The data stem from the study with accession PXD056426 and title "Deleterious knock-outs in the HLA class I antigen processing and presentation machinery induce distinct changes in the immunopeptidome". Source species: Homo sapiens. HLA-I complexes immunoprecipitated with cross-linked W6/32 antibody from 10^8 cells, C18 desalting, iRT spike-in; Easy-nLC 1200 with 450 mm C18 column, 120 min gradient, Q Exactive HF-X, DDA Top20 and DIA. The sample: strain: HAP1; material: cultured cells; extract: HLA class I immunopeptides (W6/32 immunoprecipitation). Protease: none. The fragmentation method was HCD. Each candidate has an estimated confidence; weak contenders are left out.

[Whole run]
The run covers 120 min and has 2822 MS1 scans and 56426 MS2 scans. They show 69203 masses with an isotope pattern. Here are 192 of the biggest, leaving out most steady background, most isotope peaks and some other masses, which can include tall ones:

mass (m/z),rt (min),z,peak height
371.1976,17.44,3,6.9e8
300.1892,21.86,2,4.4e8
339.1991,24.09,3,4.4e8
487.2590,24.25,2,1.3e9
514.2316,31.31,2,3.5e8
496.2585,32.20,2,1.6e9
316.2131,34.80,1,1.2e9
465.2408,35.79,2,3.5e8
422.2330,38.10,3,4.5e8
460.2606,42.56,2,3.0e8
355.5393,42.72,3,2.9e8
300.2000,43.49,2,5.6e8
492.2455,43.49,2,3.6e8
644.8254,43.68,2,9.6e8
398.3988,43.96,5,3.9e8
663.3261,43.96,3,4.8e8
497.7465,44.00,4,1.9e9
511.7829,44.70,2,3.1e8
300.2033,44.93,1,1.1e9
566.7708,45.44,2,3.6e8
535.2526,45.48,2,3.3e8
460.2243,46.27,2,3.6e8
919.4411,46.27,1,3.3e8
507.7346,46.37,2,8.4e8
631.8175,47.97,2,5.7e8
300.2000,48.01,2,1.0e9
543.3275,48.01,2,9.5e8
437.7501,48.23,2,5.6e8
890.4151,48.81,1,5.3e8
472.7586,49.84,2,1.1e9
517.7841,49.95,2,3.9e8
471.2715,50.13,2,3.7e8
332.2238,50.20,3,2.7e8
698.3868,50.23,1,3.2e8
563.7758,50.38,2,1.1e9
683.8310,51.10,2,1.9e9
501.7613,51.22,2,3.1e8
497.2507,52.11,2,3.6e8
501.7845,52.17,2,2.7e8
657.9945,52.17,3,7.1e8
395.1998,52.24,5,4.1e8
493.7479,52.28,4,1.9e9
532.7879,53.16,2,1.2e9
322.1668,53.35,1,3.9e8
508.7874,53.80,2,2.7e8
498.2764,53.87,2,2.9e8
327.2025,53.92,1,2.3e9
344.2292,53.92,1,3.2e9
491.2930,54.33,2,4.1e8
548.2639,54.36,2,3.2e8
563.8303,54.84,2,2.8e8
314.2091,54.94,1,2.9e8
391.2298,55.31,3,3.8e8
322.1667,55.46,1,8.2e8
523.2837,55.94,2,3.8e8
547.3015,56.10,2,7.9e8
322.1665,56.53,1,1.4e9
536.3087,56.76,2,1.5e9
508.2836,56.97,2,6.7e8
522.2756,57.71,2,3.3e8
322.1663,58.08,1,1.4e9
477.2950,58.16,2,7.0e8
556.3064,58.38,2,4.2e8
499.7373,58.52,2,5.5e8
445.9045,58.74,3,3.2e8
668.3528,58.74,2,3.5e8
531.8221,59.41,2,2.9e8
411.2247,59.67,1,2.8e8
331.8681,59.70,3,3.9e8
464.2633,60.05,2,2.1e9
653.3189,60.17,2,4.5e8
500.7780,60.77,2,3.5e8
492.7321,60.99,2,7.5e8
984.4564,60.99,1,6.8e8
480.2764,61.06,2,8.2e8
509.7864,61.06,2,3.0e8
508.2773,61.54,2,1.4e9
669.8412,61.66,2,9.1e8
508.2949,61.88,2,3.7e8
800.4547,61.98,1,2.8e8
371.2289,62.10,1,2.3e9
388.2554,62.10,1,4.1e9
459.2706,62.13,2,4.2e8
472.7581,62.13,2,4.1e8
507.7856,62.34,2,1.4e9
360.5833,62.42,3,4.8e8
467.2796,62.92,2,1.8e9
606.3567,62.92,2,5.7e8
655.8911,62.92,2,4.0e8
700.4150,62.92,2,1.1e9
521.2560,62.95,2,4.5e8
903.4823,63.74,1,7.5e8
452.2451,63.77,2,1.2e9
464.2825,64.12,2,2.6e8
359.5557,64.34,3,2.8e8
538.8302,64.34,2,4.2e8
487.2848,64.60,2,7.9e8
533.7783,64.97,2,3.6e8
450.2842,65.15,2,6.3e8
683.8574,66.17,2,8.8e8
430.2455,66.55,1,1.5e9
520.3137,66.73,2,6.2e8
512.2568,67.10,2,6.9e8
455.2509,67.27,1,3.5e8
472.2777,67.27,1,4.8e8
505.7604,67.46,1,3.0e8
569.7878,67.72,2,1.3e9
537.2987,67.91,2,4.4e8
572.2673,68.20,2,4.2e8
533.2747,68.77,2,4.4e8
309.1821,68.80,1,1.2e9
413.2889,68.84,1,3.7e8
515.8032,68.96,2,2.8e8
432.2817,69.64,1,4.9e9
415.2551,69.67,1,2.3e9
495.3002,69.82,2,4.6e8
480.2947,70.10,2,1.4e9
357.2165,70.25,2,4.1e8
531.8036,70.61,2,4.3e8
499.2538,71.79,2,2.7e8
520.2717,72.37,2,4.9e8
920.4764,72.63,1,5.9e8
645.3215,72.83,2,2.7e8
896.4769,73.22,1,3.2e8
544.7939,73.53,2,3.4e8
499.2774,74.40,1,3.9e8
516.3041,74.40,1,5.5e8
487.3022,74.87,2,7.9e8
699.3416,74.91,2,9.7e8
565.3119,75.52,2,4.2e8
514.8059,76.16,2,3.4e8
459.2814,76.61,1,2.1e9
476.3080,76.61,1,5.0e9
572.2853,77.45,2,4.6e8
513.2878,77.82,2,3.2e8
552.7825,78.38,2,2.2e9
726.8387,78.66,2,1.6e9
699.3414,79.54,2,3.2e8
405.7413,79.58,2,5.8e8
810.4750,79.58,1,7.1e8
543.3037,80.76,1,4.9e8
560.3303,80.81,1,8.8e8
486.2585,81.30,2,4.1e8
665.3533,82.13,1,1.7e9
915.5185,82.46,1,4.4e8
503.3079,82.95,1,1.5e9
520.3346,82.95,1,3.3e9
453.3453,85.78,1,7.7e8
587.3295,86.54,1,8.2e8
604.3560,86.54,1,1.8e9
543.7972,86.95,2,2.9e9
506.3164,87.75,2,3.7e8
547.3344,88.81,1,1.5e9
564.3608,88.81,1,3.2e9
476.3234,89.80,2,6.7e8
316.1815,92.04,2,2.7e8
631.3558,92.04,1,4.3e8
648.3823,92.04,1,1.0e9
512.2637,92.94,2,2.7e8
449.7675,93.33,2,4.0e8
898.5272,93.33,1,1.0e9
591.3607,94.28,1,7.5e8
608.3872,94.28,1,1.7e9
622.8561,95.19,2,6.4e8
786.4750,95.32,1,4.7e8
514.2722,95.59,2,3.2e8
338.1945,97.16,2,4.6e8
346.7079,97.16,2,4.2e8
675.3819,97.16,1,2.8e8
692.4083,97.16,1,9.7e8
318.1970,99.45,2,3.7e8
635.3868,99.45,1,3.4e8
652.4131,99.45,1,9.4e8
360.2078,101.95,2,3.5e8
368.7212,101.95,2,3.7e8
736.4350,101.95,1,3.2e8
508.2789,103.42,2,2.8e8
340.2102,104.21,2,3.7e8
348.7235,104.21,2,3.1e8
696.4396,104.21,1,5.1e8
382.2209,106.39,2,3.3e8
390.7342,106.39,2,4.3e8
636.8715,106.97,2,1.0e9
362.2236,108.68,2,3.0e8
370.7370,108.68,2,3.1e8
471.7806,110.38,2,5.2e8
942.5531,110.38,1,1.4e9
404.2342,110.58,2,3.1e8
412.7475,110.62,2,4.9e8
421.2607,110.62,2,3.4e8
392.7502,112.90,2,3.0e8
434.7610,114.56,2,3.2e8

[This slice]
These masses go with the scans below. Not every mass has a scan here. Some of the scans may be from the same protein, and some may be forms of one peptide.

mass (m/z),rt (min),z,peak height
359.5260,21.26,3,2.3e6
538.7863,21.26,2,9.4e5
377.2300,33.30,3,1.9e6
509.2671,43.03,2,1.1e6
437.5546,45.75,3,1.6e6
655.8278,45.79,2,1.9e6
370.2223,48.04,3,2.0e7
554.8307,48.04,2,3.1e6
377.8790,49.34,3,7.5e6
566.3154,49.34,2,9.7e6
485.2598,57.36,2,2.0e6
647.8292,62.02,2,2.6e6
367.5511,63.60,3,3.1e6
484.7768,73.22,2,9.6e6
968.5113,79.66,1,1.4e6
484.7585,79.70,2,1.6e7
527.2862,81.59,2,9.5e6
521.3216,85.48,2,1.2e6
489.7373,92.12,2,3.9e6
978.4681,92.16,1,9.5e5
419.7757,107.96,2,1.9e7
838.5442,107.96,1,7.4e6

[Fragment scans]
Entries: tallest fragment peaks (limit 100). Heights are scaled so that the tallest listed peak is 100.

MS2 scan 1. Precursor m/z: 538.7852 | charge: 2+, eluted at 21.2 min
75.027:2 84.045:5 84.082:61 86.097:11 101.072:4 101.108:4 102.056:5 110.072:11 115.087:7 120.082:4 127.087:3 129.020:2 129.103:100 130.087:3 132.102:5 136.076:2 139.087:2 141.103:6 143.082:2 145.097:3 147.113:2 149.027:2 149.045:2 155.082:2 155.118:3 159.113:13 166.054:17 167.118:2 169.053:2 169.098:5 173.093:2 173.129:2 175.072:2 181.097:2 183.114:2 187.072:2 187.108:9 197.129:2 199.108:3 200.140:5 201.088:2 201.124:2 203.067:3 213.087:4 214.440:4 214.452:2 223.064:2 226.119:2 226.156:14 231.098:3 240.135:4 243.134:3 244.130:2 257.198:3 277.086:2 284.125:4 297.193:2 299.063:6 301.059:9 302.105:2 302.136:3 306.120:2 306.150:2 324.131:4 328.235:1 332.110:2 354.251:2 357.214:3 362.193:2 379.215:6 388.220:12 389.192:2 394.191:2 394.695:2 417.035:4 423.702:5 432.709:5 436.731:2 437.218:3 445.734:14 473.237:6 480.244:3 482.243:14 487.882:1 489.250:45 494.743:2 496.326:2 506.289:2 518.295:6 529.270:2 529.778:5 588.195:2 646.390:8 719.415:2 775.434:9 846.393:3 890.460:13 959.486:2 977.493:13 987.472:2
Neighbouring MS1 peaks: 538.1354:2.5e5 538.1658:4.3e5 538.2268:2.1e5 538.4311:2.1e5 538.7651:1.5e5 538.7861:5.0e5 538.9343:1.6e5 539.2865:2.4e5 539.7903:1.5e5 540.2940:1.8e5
Suggested sequence: VSDEKRTEL [99%]
From: ATP-dependent RNA helicase DHX33 (DHX33, Q9H6R0)
Annotated peaks: 84.045 [immonium E-H2O], 84.082 [immonium K-NH3], 86.097 [immonium L/I], 101.108 [immonium K], 102.056 [immonium E], 132.102 [y1], 159.113 [a2], 169.098 [b2-H2O], 187.108 [b2], 243.134 [y2-H2O], 284.125 [b3-H2O], 302.136 [b3], 332.110 [SDE internal], 362.193 [y3], 379.215 [y6-H2O 2+], 388.220 [y6 2+], 436.731 [y7-H2O 2+], 437.218 [y7-NH3 2+], 445.734 [y7 2+], 473.237 [b8 2+], 480.244 [y8-H2O 2+], 489.250 [y8 2+], 518.295 [y4], 529.778 [precursor-H2O 2+], 646.390 [y5], 775.434 [y6], 890.460 [y7], 959.486 [y8-H2O], 977.493 [y8]

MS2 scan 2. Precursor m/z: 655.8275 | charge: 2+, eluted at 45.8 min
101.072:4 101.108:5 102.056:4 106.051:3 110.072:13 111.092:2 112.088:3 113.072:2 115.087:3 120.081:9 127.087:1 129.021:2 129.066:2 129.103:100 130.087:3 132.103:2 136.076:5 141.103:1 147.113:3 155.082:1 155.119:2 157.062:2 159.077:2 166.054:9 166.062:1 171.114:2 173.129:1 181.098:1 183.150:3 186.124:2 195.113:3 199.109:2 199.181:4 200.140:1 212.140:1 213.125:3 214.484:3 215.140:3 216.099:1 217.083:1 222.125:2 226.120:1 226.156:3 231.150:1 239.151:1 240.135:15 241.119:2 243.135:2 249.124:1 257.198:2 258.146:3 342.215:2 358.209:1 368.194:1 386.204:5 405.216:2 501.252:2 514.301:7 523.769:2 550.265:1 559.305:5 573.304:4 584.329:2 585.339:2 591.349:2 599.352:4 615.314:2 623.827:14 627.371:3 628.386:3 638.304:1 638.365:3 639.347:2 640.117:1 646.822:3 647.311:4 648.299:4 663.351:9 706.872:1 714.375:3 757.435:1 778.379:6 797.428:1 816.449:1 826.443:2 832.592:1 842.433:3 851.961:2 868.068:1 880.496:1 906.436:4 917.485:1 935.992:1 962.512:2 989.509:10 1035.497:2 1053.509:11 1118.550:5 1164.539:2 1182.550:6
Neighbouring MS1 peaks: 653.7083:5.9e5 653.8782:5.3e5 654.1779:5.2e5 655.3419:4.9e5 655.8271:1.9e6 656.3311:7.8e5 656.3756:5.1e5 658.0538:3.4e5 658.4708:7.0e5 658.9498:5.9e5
Suggested sequence: KEFQDLREVM[+15.9949] [99%]
From: mRNA export factor GLE1 (GLE1, Q53GS7)
Annotated peaks: 101.072 [immonium Q], 101.108 [a1], 102.056 [immonium E], 112.088 [immonium R-NH3], 120.081 [immonium F], 166.054 [y1], 240.135 [b2-H2O], 241.119 [b2-NH3], 258.146 [b2], 405.216 [b3], 523.769 [b8 2+], 550.265 [y4], 573.304 [b9 2+], 599.352 [y5-CH4SO], 623.827 [precursor-CH4SO 2+], 646.822 [precursor-H2O 2+], 647.311 [precursor-NH3 2+], 648.299 [b5], 663.351 [y5], 778.379 [y6], 906.436 [y7], 917.485 [b7], 989.509 [y8-CH4SO], 1035.497 [y8-H2O], 1053.509 [y8], 1118.550 [y9-CH4SO], 1164.539 [y9-H2O], 1182.550 [y9]

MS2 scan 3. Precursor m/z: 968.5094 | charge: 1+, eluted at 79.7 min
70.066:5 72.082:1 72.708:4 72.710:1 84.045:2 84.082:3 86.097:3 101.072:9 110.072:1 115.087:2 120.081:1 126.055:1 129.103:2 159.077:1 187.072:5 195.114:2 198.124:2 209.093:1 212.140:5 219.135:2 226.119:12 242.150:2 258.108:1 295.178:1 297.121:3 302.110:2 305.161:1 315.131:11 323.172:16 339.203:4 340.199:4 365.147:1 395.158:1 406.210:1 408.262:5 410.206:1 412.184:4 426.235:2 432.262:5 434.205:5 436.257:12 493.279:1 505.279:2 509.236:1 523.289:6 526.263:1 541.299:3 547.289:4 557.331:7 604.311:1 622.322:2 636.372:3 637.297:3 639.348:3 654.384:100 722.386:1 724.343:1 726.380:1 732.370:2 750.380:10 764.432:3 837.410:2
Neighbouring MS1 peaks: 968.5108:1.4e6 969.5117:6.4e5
Suggested sequence: GEQPPQLSL [99%]
From: Phosphatidate phosphatase LPIN1 (LPIN1, Q14693)
Annotated peaks: 70.066 [immonium P], 84.045 [immonium E-H2O], 86.097 [immonium L/I], 101.072 [immonium Q], 159.077 [a2], 187.072 [b2], 195.114 [PP internal], 198.124 [QP-CO internal], 219.135 [y2], 226.119 [QP internal], 242.150 [QL internal], 258.108 [EQ internal], 315.131 [b3], 323.172 [QPP internal], 339.203 [PQL internal], 395.158 [b4-NH3], 412.184 [b4], 426.235 [PQLS internal], 436.257 [PPQL internal], 509.236 [b5], 523.289 [PPQLS internal], 557.331 [y5], 636.372 [y6-H2O], 637.297 [b6], 654.384 [y6], 722.386 [a7], 732.370 [b7-H2O], 750.380 [b7], 764.432 [y7-H2O], 837.410 [b8]

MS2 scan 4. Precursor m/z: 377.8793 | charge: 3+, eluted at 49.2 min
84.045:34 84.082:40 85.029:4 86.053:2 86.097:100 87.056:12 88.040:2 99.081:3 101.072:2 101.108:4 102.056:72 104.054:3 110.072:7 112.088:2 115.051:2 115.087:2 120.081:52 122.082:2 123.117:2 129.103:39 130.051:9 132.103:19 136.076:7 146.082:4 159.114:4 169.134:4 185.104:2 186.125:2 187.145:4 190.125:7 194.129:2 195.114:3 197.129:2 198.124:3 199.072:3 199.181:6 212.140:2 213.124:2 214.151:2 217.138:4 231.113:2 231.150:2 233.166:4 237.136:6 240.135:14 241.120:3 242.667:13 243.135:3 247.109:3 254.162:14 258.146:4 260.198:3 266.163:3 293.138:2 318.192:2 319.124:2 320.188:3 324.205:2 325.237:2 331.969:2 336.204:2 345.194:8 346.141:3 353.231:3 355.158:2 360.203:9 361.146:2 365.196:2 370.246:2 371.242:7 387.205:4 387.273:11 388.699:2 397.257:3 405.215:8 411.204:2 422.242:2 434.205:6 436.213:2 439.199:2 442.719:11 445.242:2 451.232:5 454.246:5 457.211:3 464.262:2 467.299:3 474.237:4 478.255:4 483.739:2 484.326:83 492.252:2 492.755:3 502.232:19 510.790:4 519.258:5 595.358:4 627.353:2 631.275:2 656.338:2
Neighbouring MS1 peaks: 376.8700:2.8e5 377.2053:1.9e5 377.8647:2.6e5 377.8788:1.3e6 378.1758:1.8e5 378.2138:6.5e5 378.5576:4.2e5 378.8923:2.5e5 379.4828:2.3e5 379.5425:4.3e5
Suggested sequence: KEFNEPRVL [99%]
From: Protein furry homolog-like (FRYL, O94915)
Annotated peaks: 84.045 [immonium E-H2O], 84.082 [immonium K-NH3], 86.097 [immonium L/I], 87.056 [immonium N], 101.108 [a1], 102.056 [immonium E], 112.088 [immonium R-NH3], 120.081 [immonium F], 132.103 [y1], 240.135 [b2-H2O], 241.120 [b2-NH3], 242.667 [y4 2+], 254.162 [PR internal], 258.146 [b2], 353.231 [PRV internal], 370.246 [y3-NH3], 387.205 [b3-H2O], 387.273 [y3], 405.215 [b3], 442.719 [b7-NH3 2+], 451.232 [b7 2+], 467.299 [y4-NH3], 484.326 [y4], 492.252 [b8-NH3 2+], 502.232 [b4-NH3], 519.258 [b4], 595.358 [y5-H2O], 631.275 [b5-NH3]

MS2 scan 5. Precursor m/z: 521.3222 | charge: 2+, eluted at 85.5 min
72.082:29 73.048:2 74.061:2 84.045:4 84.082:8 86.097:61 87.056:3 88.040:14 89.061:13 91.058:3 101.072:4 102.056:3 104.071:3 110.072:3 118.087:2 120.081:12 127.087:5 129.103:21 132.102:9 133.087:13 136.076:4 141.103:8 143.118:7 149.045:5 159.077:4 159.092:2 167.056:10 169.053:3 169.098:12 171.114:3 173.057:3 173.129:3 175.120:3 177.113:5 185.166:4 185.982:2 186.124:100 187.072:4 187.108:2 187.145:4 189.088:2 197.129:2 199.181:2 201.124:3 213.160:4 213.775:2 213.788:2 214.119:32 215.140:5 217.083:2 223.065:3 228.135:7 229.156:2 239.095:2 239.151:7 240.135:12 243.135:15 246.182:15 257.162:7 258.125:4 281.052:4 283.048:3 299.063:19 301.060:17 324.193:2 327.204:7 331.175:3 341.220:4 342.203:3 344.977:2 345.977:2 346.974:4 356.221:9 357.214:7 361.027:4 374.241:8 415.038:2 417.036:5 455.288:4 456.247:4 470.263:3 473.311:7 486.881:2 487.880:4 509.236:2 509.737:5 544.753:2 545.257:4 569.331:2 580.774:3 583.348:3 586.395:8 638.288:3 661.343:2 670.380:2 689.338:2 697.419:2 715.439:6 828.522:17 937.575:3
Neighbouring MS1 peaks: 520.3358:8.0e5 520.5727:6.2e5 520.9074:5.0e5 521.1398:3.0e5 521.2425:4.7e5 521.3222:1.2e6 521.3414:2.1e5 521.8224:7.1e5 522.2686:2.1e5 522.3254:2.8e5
Suggested sequence: NVLEIVQKV [99%]
From: Protein O-mannosyl-transferase TMTC4 (TMTC4, Q5T4D3)
Annotated peaks: 72.082 [immonium V], 84.045 [immonium E-H2O], 84.082 [immonium K-NH3], 86.097 [immonium L/I], 87.056 [a1], 101.072 [immonium Q], 102.056 [immonium E], 118.087 [y1], 185.166 [VL-CO internal], 186.124 [a2], 213.160 [VL internal], 214.119 [b2], 215.140 [LE-CO internal], 228.135 [VQ internal], 229.156 [y2-NH3], 243.135 [LE internal], 246.182 [y2], 257.162 [QK internal], 324.193 [VLE-H2O internal], 327.204 [b3], 341.220 [IVQ internal], 342.203 [VLE internal], 356.221 [LEI internal], 357.214 [y3-NH3], 374.241 [y3], 455.288 [VLEI internal], 456.247 [b4], 470.263 [EIVQ internal], 473.311 [y4], 569.331 [b5], 586.395 [y5], 715.439 [y6], 828.522 [y7]

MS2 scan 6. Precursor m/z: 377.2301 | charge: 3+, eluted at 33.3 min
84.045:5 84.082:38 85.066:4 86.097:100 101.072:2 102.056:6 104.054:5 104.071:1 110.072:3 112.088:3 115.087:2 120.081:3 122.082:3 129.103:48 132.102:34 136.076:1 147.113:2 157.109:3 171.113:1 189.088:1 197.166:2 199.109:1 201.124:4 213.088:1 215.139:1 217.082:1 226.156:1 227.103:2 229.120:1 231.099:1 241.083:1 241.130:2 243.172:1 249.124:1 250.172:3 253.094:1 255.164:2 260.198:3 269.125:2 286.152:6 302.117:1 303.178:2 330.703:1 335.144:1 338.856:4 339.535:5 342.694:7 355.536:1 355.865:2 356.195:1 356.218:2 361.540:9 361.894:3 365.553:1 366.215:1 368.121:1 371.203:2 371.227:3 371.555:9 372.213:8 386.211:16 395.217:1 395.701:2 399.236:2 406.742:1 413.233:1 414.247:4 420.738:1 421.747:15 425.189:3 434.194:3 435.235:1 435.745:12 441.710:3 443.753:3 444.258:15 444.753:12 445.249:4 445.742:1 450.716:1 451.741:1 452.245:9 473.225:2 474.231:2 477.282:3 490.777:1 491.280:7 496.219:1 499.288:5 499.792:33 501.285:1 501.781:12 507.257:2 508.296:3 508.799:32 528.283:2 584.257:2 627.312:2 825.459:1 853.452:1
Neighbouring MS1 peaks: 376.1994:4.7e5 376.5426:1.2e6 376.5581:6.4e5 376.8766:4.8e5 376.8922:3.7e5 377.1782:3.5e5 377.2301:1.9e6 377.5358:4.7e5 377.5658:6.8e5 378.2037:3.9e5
Suggested sequence: RELERSVKL [99%]
From: Atrophin-1 (ATN1, P54259)
Annotated peaks: 84.045 [immonium E-H2O], 84.082 [immonium K-NH3], 86.097 [immonium L/I], 102.056 [immonium E], 112.088 [immonium R-NH3], 132.102 [y1], 215.139 [y4-NH3 2+], 243.172 [y2-NH3], 260.198 [y2], 269.125 [b2-NH3], 286.152 [b2], 342.694 [b5 2+], 371.227 [precursor-H2O 3+], 371.555 [precursor-NH3 3+], 386.211 [b6 2+], 399.236 [b3], 435.745 [b7 2+], 491.280 [b8-NH3 2+], 499.792 [b8 2+], 528.283 [b4], 853.452 [b7-NH3]

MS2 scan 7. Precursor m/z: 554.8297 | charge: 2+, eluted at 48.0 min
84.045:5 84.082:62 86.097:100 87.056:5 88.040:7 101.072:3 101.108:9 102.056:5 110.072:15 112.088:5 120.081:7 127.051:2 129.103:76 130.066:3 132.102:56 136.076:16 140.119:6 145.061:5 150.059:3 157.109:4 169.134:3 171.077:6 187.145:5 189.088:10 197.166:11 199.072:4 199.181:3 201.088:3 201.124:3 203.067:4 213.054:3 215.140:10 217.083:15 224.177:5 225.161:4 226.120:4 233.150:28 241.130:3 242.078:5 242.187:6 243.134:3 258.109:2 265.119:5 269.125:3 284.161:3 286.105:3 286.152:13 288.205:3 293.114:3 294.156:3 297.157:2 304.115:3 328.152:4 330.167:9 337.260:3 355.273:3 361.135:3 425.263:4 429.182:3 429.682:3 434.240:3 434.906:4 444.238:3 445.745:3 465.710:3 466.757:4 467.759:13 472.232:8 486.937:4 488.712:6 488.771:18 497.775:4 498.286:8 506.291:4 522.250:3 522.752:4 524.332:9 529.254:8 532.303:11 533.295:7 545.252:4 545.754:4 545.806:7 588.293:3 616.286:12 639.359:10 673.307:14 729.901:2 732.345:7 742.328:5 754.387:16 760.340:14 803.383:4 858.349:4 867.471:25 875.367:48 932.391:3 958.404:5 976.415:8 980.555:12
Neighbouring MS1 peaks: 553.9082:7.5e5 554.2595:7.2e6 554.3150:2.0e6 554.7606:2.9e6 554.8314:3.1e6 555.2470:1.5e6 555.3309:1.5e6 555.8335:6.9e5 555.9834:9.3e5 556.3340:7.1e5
Suggested sequence: KLIDDVHRL [99%]
From: Signal recognition particle receptor subunit alpha (SRPRA, P08240)
Annotated peaks: 84.082 [immonium K-NH3], 86.097 [immonium L/I], 88.040 [immonium D], 101.108 [a1], 110.072 [immonium H], 112.088 [immonium R-NH3], 132.102 [y1], 224.177 [b2-H2O], 225.161 [b2-NH3], 242.187 [b2], 284.161 [b5-H2O 2+], 288.205 [y2], 337.260 [b3-H2O], 355.273 [b3], 425.263 [y3], 434.240 [y7 2+], 524.332 [y4], 639.359 [y5], 754.387 [y6], 867.471 [y7], 980.555 [y8]
Probable co-eluting peptide: REWGSGSDTL, 2+, precursor 554.26. Ions: 233.150 [y2], 286.152 [b2], 472.232 [b3], 529.254 [b4], 616.286 [b5], 673.307 [b6], 760.340 [b7], 875.367 [b8], 976.415 [b9]

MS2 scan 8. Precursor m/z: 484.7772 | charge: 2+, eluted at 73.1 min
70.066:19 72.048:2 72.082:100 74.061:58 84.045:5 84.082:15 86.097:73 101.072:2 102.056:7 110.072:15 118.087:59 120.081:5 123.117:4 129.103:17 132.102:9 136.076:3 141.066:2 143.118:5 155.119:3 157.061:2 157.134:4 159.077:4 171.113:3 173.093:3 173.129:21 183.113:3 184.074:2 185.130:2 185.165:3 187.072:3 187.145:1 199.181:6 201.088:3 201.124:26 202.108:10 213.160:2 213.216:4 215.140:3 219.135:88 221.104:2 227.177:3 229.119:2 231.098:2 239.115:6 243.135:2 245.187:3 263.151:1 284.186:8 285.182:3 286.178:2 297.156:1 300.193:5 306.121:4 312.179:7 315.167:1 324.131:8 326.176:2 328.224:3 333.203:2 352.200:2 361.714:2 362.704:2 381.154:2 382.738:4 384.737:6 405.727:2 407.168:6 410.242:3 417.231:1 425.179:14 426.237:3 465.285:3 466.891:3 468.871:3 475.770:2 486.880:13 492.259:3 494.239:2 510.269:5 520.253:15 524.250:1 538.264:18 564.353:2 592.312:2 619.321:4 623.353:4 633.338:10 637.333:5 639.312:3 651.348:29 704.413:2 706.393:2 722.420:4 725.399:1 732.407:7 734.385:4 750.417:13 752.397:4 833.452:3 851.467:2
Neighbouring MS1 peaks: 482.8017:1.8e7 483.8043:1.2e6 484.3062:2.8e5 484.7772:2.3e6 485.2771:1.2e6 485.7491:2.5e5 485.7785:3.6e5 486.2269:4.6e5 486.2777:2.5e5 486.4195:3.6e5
Suggested sequence: GEHTLLVTV [99%]
From: Ragulator complex protein LAMTOR4 (LAMTOR4, Q0VGL1)
Annotated peaks: 72.082 [immonium V], 74.061 [immonium T], 84.045 [immonium E-H2O], 86.097 [immonium L/I], 102.056 [immonium E], 110.072 [immonium H], 118.087 [y1], 159.077 [a2], 185.165 [LV-CO internal], 187.072 [b2], 187.145 [TL-CO internal], 199.181 [LL-CO internal], 201.124 [y2-H2O], 213.160 [LV internal], 215.140 [TL internal], 219.135 [y2], 221.104 [HT-H2O internal], 227.177 [LL internal], 239.115 [HT internal], 300.193 [y3-H2O], 306.121 [b3-H2O], 324.131 [b3], 326.176 [b6 2+], 328.224 [TLL internal], 352.200 [HTL internal], 382.738 [y7-H2O 2+], 407.168 [b4-H2O], 417.231 [b8-H2O 2+], 425.179 [b4], 426.237 [b8 2+], 465.285 [HTLL internal], 475.770 [precursor-H2O 2+], 510.269 [a5], 520.253 [b5-H2O], 538.264 [b5], 623.353 [a6], 633.338 [b6-H2O], 651.348 [b6], 722.420 [a7], 732.407 [b7-H2O], 750.417 [b7], 833.452 [b8-H2O], 851.467 [b8]

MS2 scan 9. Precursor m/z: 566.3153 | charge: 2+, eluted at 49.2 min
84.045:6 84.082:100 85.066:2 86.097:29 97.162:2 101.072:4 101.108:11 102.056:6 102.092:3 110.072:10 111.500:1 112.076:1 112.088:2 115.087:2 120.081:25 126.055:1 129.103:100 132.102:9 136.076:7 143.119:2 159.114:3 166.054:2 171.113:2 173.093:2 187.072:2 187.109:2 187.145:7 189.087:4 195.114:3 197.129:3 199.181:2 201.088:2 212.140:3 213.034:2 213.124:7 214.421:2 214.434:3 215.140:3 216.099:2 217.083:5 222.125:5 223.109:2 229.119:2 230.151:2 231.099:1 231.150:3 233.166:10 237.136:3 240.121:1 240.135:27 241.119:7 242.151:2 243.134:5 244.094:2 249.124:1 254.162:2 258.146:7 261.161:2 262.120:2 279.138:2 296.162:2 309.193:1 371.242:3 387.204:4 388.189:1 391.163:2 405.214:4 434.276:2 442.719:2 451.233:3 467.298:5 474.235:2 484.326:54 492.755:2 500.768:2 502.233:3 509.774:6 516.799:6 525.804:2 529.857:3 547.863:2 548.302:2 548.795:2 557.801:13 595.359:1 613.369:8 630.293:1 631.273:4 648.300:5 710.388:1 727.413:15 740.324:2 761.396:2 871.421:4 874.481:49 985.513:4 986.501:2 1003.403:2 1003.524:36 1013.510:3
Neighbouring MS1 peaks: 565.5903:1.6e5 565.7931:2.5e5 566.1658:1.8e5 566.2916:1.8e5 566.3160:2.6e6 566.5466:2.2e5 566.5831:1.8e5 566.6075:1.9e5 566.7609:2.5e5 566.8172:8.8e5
The same neutral mass as scan 4, in a different charge state and at about the same time. The peaks in common include scan 4's b2, b3, b7 2+, y1 and y4.
Suggested sequence: KEFNEPRVL [99%]
From: Protein furry homolog-like (FRYL, O94915)
Annotated peaks: 84.045 [immonium E-H2O], 84.082 [immonium K-NH3], 86.097 [immonium L/I], 101.108 [a1], 102.056 [immonium E], 112.088 [immonium R-NH3], 120.081 [immonium F], 132.102 [y1], 216.099 [NE-CO internal], 230.151 [a2], 240.135 [b2-H2O], 241.119 [b2-NH3], 244.094 [NE internal], 254.162 [PR internal], 258.146 [b2], 262.120 [FN internal], 387.204 [b3-H2O], 388.189 [b3-NH3], 391.163 [EFN internal], 405.214 [b3], 442.719 [b7-NH3 2+], 451.233 [b7 2+], 467.298 [y4-NH3], 484.326 [y4], 500.768 [b8 2+], 502.233 [b4-NH3], 557.801 [precursor-NH3 2+], 595.359 [y5-H2O], 613.369 [y5], 630.293 [b5-H2O], 631.273 [b5-NH3], 648.300 [b5], 710.388 [y6-NH3], 727.413 [y6], 874.481 [y7], 985.513 [y8-H2O], 986.501 [y8-NH3], 1003.524 [y8]

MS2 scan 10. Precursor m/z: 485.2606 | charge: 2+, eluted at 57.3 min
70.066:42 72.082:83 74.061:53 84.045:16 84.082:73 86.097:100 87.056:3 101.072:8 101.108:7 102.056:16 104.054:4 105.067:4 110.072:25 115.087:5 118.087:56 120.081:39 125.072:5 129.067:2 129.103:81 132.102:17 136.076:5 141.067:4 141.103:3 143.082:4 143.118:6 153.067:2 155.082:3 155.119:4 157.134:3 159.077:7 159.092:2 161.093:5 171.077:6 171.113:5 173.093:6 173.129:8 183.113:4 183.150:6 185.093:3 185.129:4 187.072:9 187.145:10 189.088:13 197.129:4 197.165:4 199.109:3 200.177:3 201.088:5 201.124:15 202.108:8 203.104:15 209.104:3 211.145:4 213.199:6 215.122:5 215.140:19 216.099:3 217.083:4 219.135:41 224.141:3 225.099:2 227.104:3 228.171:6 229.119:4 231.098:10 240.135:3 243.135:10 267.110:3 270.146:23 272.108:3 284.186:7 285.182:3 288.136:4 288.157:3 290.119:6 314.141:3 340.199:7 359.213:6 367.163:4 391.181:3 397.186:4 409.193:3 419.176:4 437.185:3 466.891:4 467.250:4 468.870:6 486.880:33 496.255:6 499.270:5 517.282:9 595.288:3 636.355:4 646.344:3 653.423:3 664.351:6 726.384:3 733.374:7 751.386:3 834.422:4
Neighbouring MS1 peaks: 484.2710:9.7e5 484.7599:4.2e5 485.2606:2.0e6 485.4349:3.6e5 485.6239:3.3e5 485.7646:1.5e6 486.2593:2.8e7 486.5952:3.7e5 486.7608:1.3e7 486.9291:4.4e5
Suggested sequence: KVMGTFSTV [95%]
From: Signal recognition particle receptor subunit alpha (SRPRA, P08240)
Annotated peaks: 72.082 [immonium V], 74.061 [immonium T], 84.082 [immonium K-NH3], 101.108 [a1], 104.054 [immonium M], 118.087 [y1], 120.081 [immonium F], 200.177 [a2], 201.124 [y2-H2O], 211.145 [b2-NH3], 219.135 [y2], 228.171 [b2], 272.108 [MGT-H2O internal], 288.157 [y3-H2O], 290.119 [MGT internal], 359.213 [b3], 437.185 [MGTF internal], 499.270 [b5-H2O], 517.282 [b5], 636.355 [a6], 646.344 [b6-H2O], 664.351 [b6], 733.374 [b7-H2O], 751.386 [b7], 834.422 [b8-H2O]

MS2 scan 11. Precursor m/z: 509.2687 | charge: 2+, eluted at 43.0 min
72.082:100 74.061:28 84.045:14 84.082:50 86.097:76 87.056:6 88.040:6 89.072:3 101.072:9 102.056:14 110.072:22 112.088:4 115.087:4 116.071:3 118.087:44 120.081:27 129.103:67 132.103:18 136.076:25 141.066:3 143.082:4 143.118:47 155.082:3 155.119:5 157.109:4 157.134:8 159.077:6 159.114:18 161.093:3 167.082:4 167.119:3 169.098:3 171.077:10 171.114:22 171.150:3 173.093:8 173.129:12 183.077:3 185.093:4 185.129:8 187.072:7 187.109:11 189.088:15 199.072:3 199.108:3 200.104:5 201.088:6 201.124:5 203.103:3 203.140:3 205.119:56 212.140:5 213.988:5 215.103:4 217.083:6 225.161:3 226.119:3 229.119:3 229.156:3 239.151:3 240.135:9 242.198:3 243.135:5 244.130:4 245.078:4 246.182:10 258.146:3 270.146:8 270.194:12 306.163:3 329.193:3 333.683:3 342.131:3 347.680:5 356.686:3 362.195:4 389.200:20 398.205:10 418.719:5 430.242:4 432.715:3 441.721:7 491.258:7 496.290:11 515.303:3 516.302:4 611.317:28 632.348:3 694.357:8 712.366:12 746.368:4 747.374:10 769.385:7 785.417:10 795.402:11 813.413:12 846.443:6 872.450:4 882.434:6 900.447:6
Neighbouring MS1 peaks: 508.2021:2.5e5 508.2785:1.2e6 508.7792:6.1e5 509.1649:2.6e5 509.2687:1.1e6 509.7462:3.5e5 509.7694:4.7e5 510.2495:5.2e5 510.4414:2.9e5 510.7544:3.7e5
Suggested sequence: RLPEDTTSV [95%]
From: Protein furry homolog-like (FRYL, O94915)
Annotated peaks: 72.082 [immonium V], 74.061 [immonium T], 84.045 [immonium E-H2O], 86.097 [immonium L/I], 88.040 [immonium D], 102.056 [immonium E], 112.088 [immonium R-NH3], 118.087 [y1], 161.093 [TS-CO internal], 171.077 [TS-H2O internal], 185.093 [TT-H2O internal], 187.109 [y2-H2O], 189.088 [TS internal], 199.072 [DT-H2O internal], 203.103 [TT internal], 205.119 [y2], 217.083 [DT internal], 240.135 [b4-NH3 2+], 242.198 [a2], 245.078 [ED internal], 270.194 [b2], 342.131 [PED internal], 347.680 [b6-H2O 2+], 356.686 [b6 2+], 398.205 [b7-H2O 2+], 441.721 [b8-H2O 2+], 496.290 [b4], 611.317 [b5], 694.357 [b6-H2O], 712.366 [b6], 785.417 [a7], 795.402 [b7-H2O], 813.413 [b7], 872.450 [a8], 882.434 [b8-H2O], 900.447 [b8]

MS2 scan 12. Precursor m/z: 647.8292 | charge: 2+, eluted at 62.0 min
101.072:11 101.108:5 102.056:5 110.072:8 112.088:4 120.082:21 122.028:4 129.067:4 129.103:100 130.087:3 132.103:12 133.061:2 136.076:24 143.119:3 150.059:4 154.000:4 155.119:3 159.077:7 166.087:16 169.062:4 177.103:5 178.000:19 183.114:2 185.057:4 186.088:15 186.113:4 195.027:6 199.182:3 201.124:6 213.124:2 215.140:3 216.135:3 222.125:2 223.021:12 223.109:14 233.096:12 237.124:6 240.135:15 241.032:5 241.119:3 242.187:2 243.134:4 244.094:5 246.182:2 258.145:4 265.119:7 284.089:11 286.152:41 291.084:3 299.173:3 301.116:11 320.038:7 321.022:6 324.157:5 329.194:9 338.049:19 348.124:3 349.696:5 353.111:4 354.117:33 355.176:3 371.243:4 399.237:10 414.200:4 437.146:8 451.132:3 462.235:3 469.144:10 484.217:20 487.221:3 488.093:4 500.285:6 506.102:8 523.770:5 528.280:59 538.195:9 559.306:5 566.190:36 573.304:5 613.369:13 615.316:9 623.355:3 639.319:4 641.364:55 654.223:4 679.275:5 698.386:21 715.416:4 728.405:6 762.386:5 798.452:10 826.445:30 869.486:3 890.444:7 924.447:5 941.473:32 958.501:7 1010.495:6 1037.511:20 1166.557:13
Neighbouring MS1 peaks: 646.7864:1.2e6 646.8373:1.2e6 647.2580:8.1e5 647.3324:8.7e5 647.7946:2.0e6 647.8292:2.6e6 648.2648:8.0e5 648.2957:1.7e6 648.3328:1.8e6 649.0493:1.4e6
Against scan 2, this peptide measures about 16.00 Da lighter. The peaks in common include scan 2's b2, b8 2+ and b9 2+. Shifted by that mass: scan 2's y1 to 150.059, y6 to 762.386, y7 to 890.444, y8 to 1037.511, y9 to 1166.557.
Suggested sequence: KEFQDLREVM [90%]
From: mRNA export factor GLE1 (GLE1, Q53GS7)
Annotated peaks: 101.072 [immonium Q], 101.108 [a1], 102.056 [immonium E], 112.088 [immonium R-NH3], 120.082 [immonium F], 150.059 [y1], 240.135 [b2-H2O], 241.119 [b2-NH3], 258.145 [b2], 523.770 [b8 2+], 573.304 [b9 2+], 639.319 [precursor-NH3 2+], 762.386 [y6], 890.444 [y7], 1037.511 [y8], 1166.557 [y9]

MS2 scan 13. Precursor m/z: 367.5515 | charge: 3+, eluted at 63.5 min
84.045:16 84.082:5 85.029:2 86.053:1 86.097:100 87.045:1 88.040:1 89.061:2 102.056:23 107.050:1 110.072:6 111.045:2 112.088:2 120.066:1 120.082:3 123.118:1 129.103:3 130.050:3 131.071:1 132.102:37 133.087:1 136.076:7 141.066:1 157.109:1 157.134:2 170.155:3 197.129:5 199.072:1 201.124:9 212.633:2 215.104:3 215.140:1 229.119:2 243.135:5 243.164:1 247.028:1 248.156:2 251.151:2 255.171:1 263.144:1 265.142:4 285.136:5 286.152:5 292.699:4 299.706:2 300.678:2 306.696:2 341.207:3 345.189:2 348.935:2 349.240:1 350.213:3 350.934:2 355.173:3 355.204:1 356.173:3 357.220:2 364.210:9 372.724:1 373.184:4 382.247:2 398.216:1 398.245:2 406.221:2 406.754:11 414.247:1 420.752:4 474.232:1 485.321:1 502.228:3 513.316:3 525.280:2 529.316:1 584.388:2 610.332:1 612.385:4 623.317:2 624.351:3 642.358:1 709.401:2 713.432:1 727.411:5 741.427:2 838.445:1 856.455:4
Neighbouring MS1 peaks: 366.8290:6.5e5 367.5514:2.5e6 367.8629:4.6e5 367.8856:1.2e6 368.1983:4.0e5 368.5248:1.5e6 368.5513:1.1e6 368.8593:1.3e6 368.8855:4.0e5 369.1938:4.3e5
Suggested sequence: REKVVDIEI [50%]; else REKVVDIEL [50%]
Leucine and isoleucine cannot be told apart here.
From: Phosphatidate phosphatase LPIN1 (LPIN1, Q14693) (or a close relative)
Annotated peaks under the best match: 84.045 [immonium E-H2O], 84.082 [immonium K-NH3], 86.097 [immonium L/I], 88.040 [immonium D], 102.056 [immonium E], 112.088 [immonium R-NH3], 132.102 [y1], 201.124 [DI-CO internal], 215.104 [VD internal], 229.119 [DI internal], 243.135 [y2-H2O], 248.156 [b4-H2O 2+], 286.152 [b2], 306.696 [b5 2+], 355.204 [b6-H2O 2+], 364.210 [b6 2+], 414.247 [b3], 420.752 [b7 2+], 485.321 [a4], 513.316 [b4], 584.388 [a5], 612.385 [b5], 709.401 [b6-H2O], 727.411 [b6]

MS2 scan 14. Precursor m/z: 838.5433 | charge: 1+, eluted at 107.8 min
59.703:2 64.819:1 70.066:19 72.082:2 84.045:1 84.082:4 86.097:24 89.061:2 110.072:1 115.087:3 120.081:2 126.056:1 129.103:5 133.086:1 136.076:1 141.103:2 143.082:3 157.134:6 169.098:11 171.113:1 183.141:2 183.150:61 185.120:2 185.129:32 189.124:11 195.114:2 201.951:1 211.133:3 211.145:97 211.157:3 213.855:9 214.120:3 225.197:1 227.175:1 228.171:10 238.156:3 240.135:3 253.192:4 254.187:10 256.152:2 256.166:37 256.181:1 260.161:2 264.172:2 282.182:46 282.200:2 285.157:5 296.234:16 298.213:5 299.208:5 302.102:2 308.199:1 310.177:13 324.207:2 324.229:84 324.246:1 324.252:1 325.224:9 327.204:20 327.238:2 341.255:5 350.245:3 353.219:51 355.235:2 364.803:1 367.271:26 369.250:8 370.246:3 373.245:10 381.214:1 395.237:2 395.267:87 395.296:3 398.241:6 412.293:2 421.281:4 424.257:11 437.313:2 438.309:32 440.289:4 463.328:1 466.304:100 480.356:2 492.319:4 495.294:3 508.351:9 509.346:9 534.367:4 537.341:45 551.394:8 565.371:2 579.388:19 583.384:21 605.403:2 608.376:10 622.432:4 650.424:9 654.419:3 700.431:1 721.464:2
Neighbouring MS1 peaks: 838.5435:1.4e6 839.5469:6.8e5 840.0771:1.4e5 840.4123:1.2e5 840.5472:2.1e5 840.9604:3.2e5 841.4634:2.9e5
Suggested sequence: AIAPIIAAV [99%]
From: Zinc phosphodiesterase ELAC protein 2 (ELAC2, Q9BQ52)
Annotated peaks: 70.066 [immonium P], 72.082 [immonium V], 86.097 [immonium L/I], 157.134 [a2], 171.113 [y2-H2O], 185.129 [b2], 189.124 [y2], 228.171 [a3], 256.166 [b3], 260.161 [y3], 282.182 [IAP internal], 298.213 [IIA internal], 324.229 [PII internal], 325.224 [a4], 353.219 [b4], 355.235 [y4-H2O], 369.250 [IIAA internal], 373.245 [y4], 395.267 [IAPI internal], 438.309 [a5], 466.304 [b5], 551.394 [a6], 579.388 [b6], 583.384 [y6], 622.432 [a7], 650.424 [b7], 654.419 [y7], 721.464 [b8]

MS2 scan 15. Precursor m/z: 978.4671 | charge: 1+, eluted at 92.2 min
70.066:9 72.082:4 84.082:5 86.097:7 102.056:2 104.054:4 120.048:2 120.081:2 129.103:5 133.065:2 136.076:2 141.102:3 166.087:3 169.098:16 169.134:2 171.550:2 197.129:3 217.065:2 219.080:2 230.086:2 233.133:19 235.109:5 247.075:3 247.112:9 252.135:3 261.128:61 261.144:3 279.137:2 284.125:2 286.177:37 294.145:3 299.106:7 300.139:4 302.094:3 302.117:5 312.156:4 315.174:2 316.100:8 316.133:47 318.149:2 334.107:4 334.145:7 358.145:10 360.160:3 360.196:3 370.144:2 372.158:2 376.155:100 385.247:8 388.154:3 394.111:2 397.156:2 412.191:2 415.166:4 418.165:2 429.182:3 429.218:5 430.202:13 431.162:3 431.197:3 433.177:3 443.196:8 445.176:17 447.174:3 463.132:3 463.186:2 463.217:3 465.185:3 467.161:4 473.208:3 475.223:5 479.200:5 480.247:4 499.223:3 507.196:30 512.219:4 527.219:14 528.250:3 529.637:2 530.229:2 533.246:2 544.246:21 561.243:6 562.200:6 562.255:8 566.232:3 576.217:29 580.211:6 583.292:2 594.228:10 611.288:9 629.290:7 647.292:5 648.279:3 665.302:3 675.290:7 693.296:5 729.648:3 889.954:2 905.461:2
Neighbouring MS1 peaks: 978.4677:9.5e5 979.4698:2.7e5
Suggested sequence: M[+15.9949]LDMSVPAV [99%]
From: Lon protease homolog 2, peroxisomal (LONP2, Q86WA8)
Annotated peaks: 70.066 [immonium P], 72.082 [immonium V], 86.097 [immonium L/I], 104.054 [immonium M], 120.048 [a1], 141.102 [PA-CO internal], 169.098 [PA internal], 197.129 [b2-CH4SO], 219.080 [MS internal], 233.133 [a2], 247.075 [DM internal], 261.128 [b2], 286.177 [y3], 300.139 [MSV-H2O internal], 312.156 [b3-CH4SO], 318.149 [MSV internal], 334.107 [DMS internal], 360.160 [LDM internal], 376.155 [b3], 385.247 [y4], 433.177 [DMSV internal], 443.196 [b4-CH4SO], 479.200 [a4], 507.196 [b4], 530.229 [b5-CH4SO], 566.232 [a5], 576.217 [b5-H2O], 594.228 [b5], 665.302 [a6], 675.290 [b6-H2O], 693.296 [b6]

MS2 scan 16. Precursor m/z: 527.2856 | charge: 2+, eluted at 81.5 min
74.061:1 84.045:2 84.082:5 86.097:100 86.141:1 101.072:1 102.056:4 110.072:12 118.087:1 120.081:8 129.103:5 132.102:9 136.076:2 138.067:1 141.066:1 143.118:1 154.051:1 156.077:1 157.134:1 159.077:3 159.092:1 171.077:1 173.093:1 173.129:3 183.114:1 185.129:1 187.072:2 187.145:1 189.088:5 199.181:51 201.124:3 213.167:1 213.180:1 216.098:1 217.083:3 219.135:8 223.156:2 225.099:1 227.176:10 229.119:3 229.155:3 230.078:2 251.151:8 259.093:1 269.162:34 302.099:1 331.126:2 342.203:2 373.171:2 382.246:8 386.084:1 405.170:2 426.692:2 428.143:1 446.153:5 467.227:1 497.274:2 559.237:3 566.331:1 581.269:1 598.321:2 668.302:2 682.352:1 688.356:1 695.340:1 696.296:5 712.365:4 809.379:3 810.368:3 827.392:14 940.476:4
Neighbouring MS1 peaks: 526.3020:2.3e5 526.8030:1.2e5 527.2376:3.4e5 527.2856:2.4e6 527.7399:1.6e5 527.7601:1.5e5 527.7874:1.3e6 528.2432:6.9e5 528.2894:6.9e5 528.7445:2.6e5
Suggested sequence: LLDNTDIHL [99%]
From: Lon protease homolog 2, peroxisomal (LONP2, Q86WA8)
Annotated peaks: 74.061 [immonium T], 86.097 [immonium L/I], 110.072 [immonium H], 132.102 [y1], 189.088 [TD-CO internal], 199.181 [a2], 201.124 [LD-CO internal], 216.098 [NT internal], 217.083 [TD internal], 227.176 [b2], 229.119 [LD internal], 230.078 [DN internal], 251.151 [y2-H2O], 269.162 [y2], 331.126 [DNT internal], 342.203 [b3], 382.246 [y3], 446.153 [DNTD internal], 467.227 [TDIH internal], 497.274 [y4], 598.321 [y5], 695.340 [y6-NH3], 712.365 [y6], 809.379 [y7-H2O], 810.368 [y7-NH3], 827.392 [y7], 940.476 [y8]

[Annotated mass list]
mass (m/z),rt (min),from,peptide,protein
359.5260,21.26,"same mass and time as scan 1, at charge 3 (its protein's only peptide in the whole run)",VSDEKRTEL,DHX33 (rests on one peptide)
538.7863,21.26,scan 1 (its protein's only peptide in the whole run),VSDEKRTEL,DHX33 (rests on one peptide)
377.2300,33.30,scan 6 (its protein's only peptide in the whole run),RELERSVKL,ATN1 (rests on one peptide)
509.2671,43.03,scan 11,RLPEDTTSV,FRYL
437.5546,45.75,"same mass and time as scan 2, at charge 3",KEFQDLREVM[+15.9949],GLE1
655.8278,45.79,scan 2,KEFQDLREVM[+15.9949],GLE1
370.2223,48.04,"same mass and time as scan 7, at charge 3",KLIDDVHRL,SRPRA
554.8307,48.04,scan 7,KLIDDVHRL,SRPRA
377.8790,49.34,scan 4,KEFNEPRVL,FRYL
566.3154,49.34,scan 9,KEFNEPRVL,FRYL
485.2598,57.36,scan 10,KVMGTFSTV,SRPRA
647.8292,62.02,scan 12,KEFQDLREVM,GLE1
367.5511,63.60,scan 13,REKVVDIEI (I or L uncertain),LPIN1 (or a close relative)
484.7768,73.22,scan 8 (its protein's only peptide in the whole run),GEHTLLVTV,LAMTOR4 (rests on one peptide)
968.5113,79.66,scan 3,GEQPPQLSL,LPIN1
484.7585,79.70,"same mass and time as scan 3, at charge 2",GEQPPQLSL,LPIN1
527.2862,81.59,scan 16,LLDNTDIHL,LONP2
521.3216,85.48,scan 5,NVLEIVQKV,TMTC4
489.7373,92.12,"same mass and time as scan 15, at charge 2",M[+15.9949]LDMSVPAV,LONP2
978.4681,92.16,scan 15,M[+15.9949]LDMSVPAV,LONP2
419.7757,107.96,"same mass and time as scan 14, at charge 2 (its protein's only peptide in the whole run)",AIAPIIAAV,ELAC2 (rests on one peptide)
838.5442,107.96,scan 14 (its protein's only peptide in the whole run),AIAPIIAAV,ELAC2 (rests on one peptide)

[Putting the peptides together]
- Scans 3 and 13: 2 peptides of Phosphatidate phosphatase LPIN1 (LPIN1, Q14693). These scans cover residues 61-69 and 582-590 of its 890 residues. 1 of the peptides could also come from a close relative.
- Scans 4, 9 and 11: 2 peptides of Protein furry homolog-like (FRYL, O94915). These scans cover residues 1670-1678 and 2560-2568 of its 3013 residues.
- Scans 7 and 10: 2 peptides of Signal recognition particle receptor subunit alpha (SRPRA, P08240). These scans cover residues 81-89 and 373-381 of its 638 residues.
- Scans 15 and 16: 2 peptides of Lon protease homolog 2, peroxisomal (LONP2, Q86WA8). These scans cover residues 160-168 and 722-730 of its 852 residues.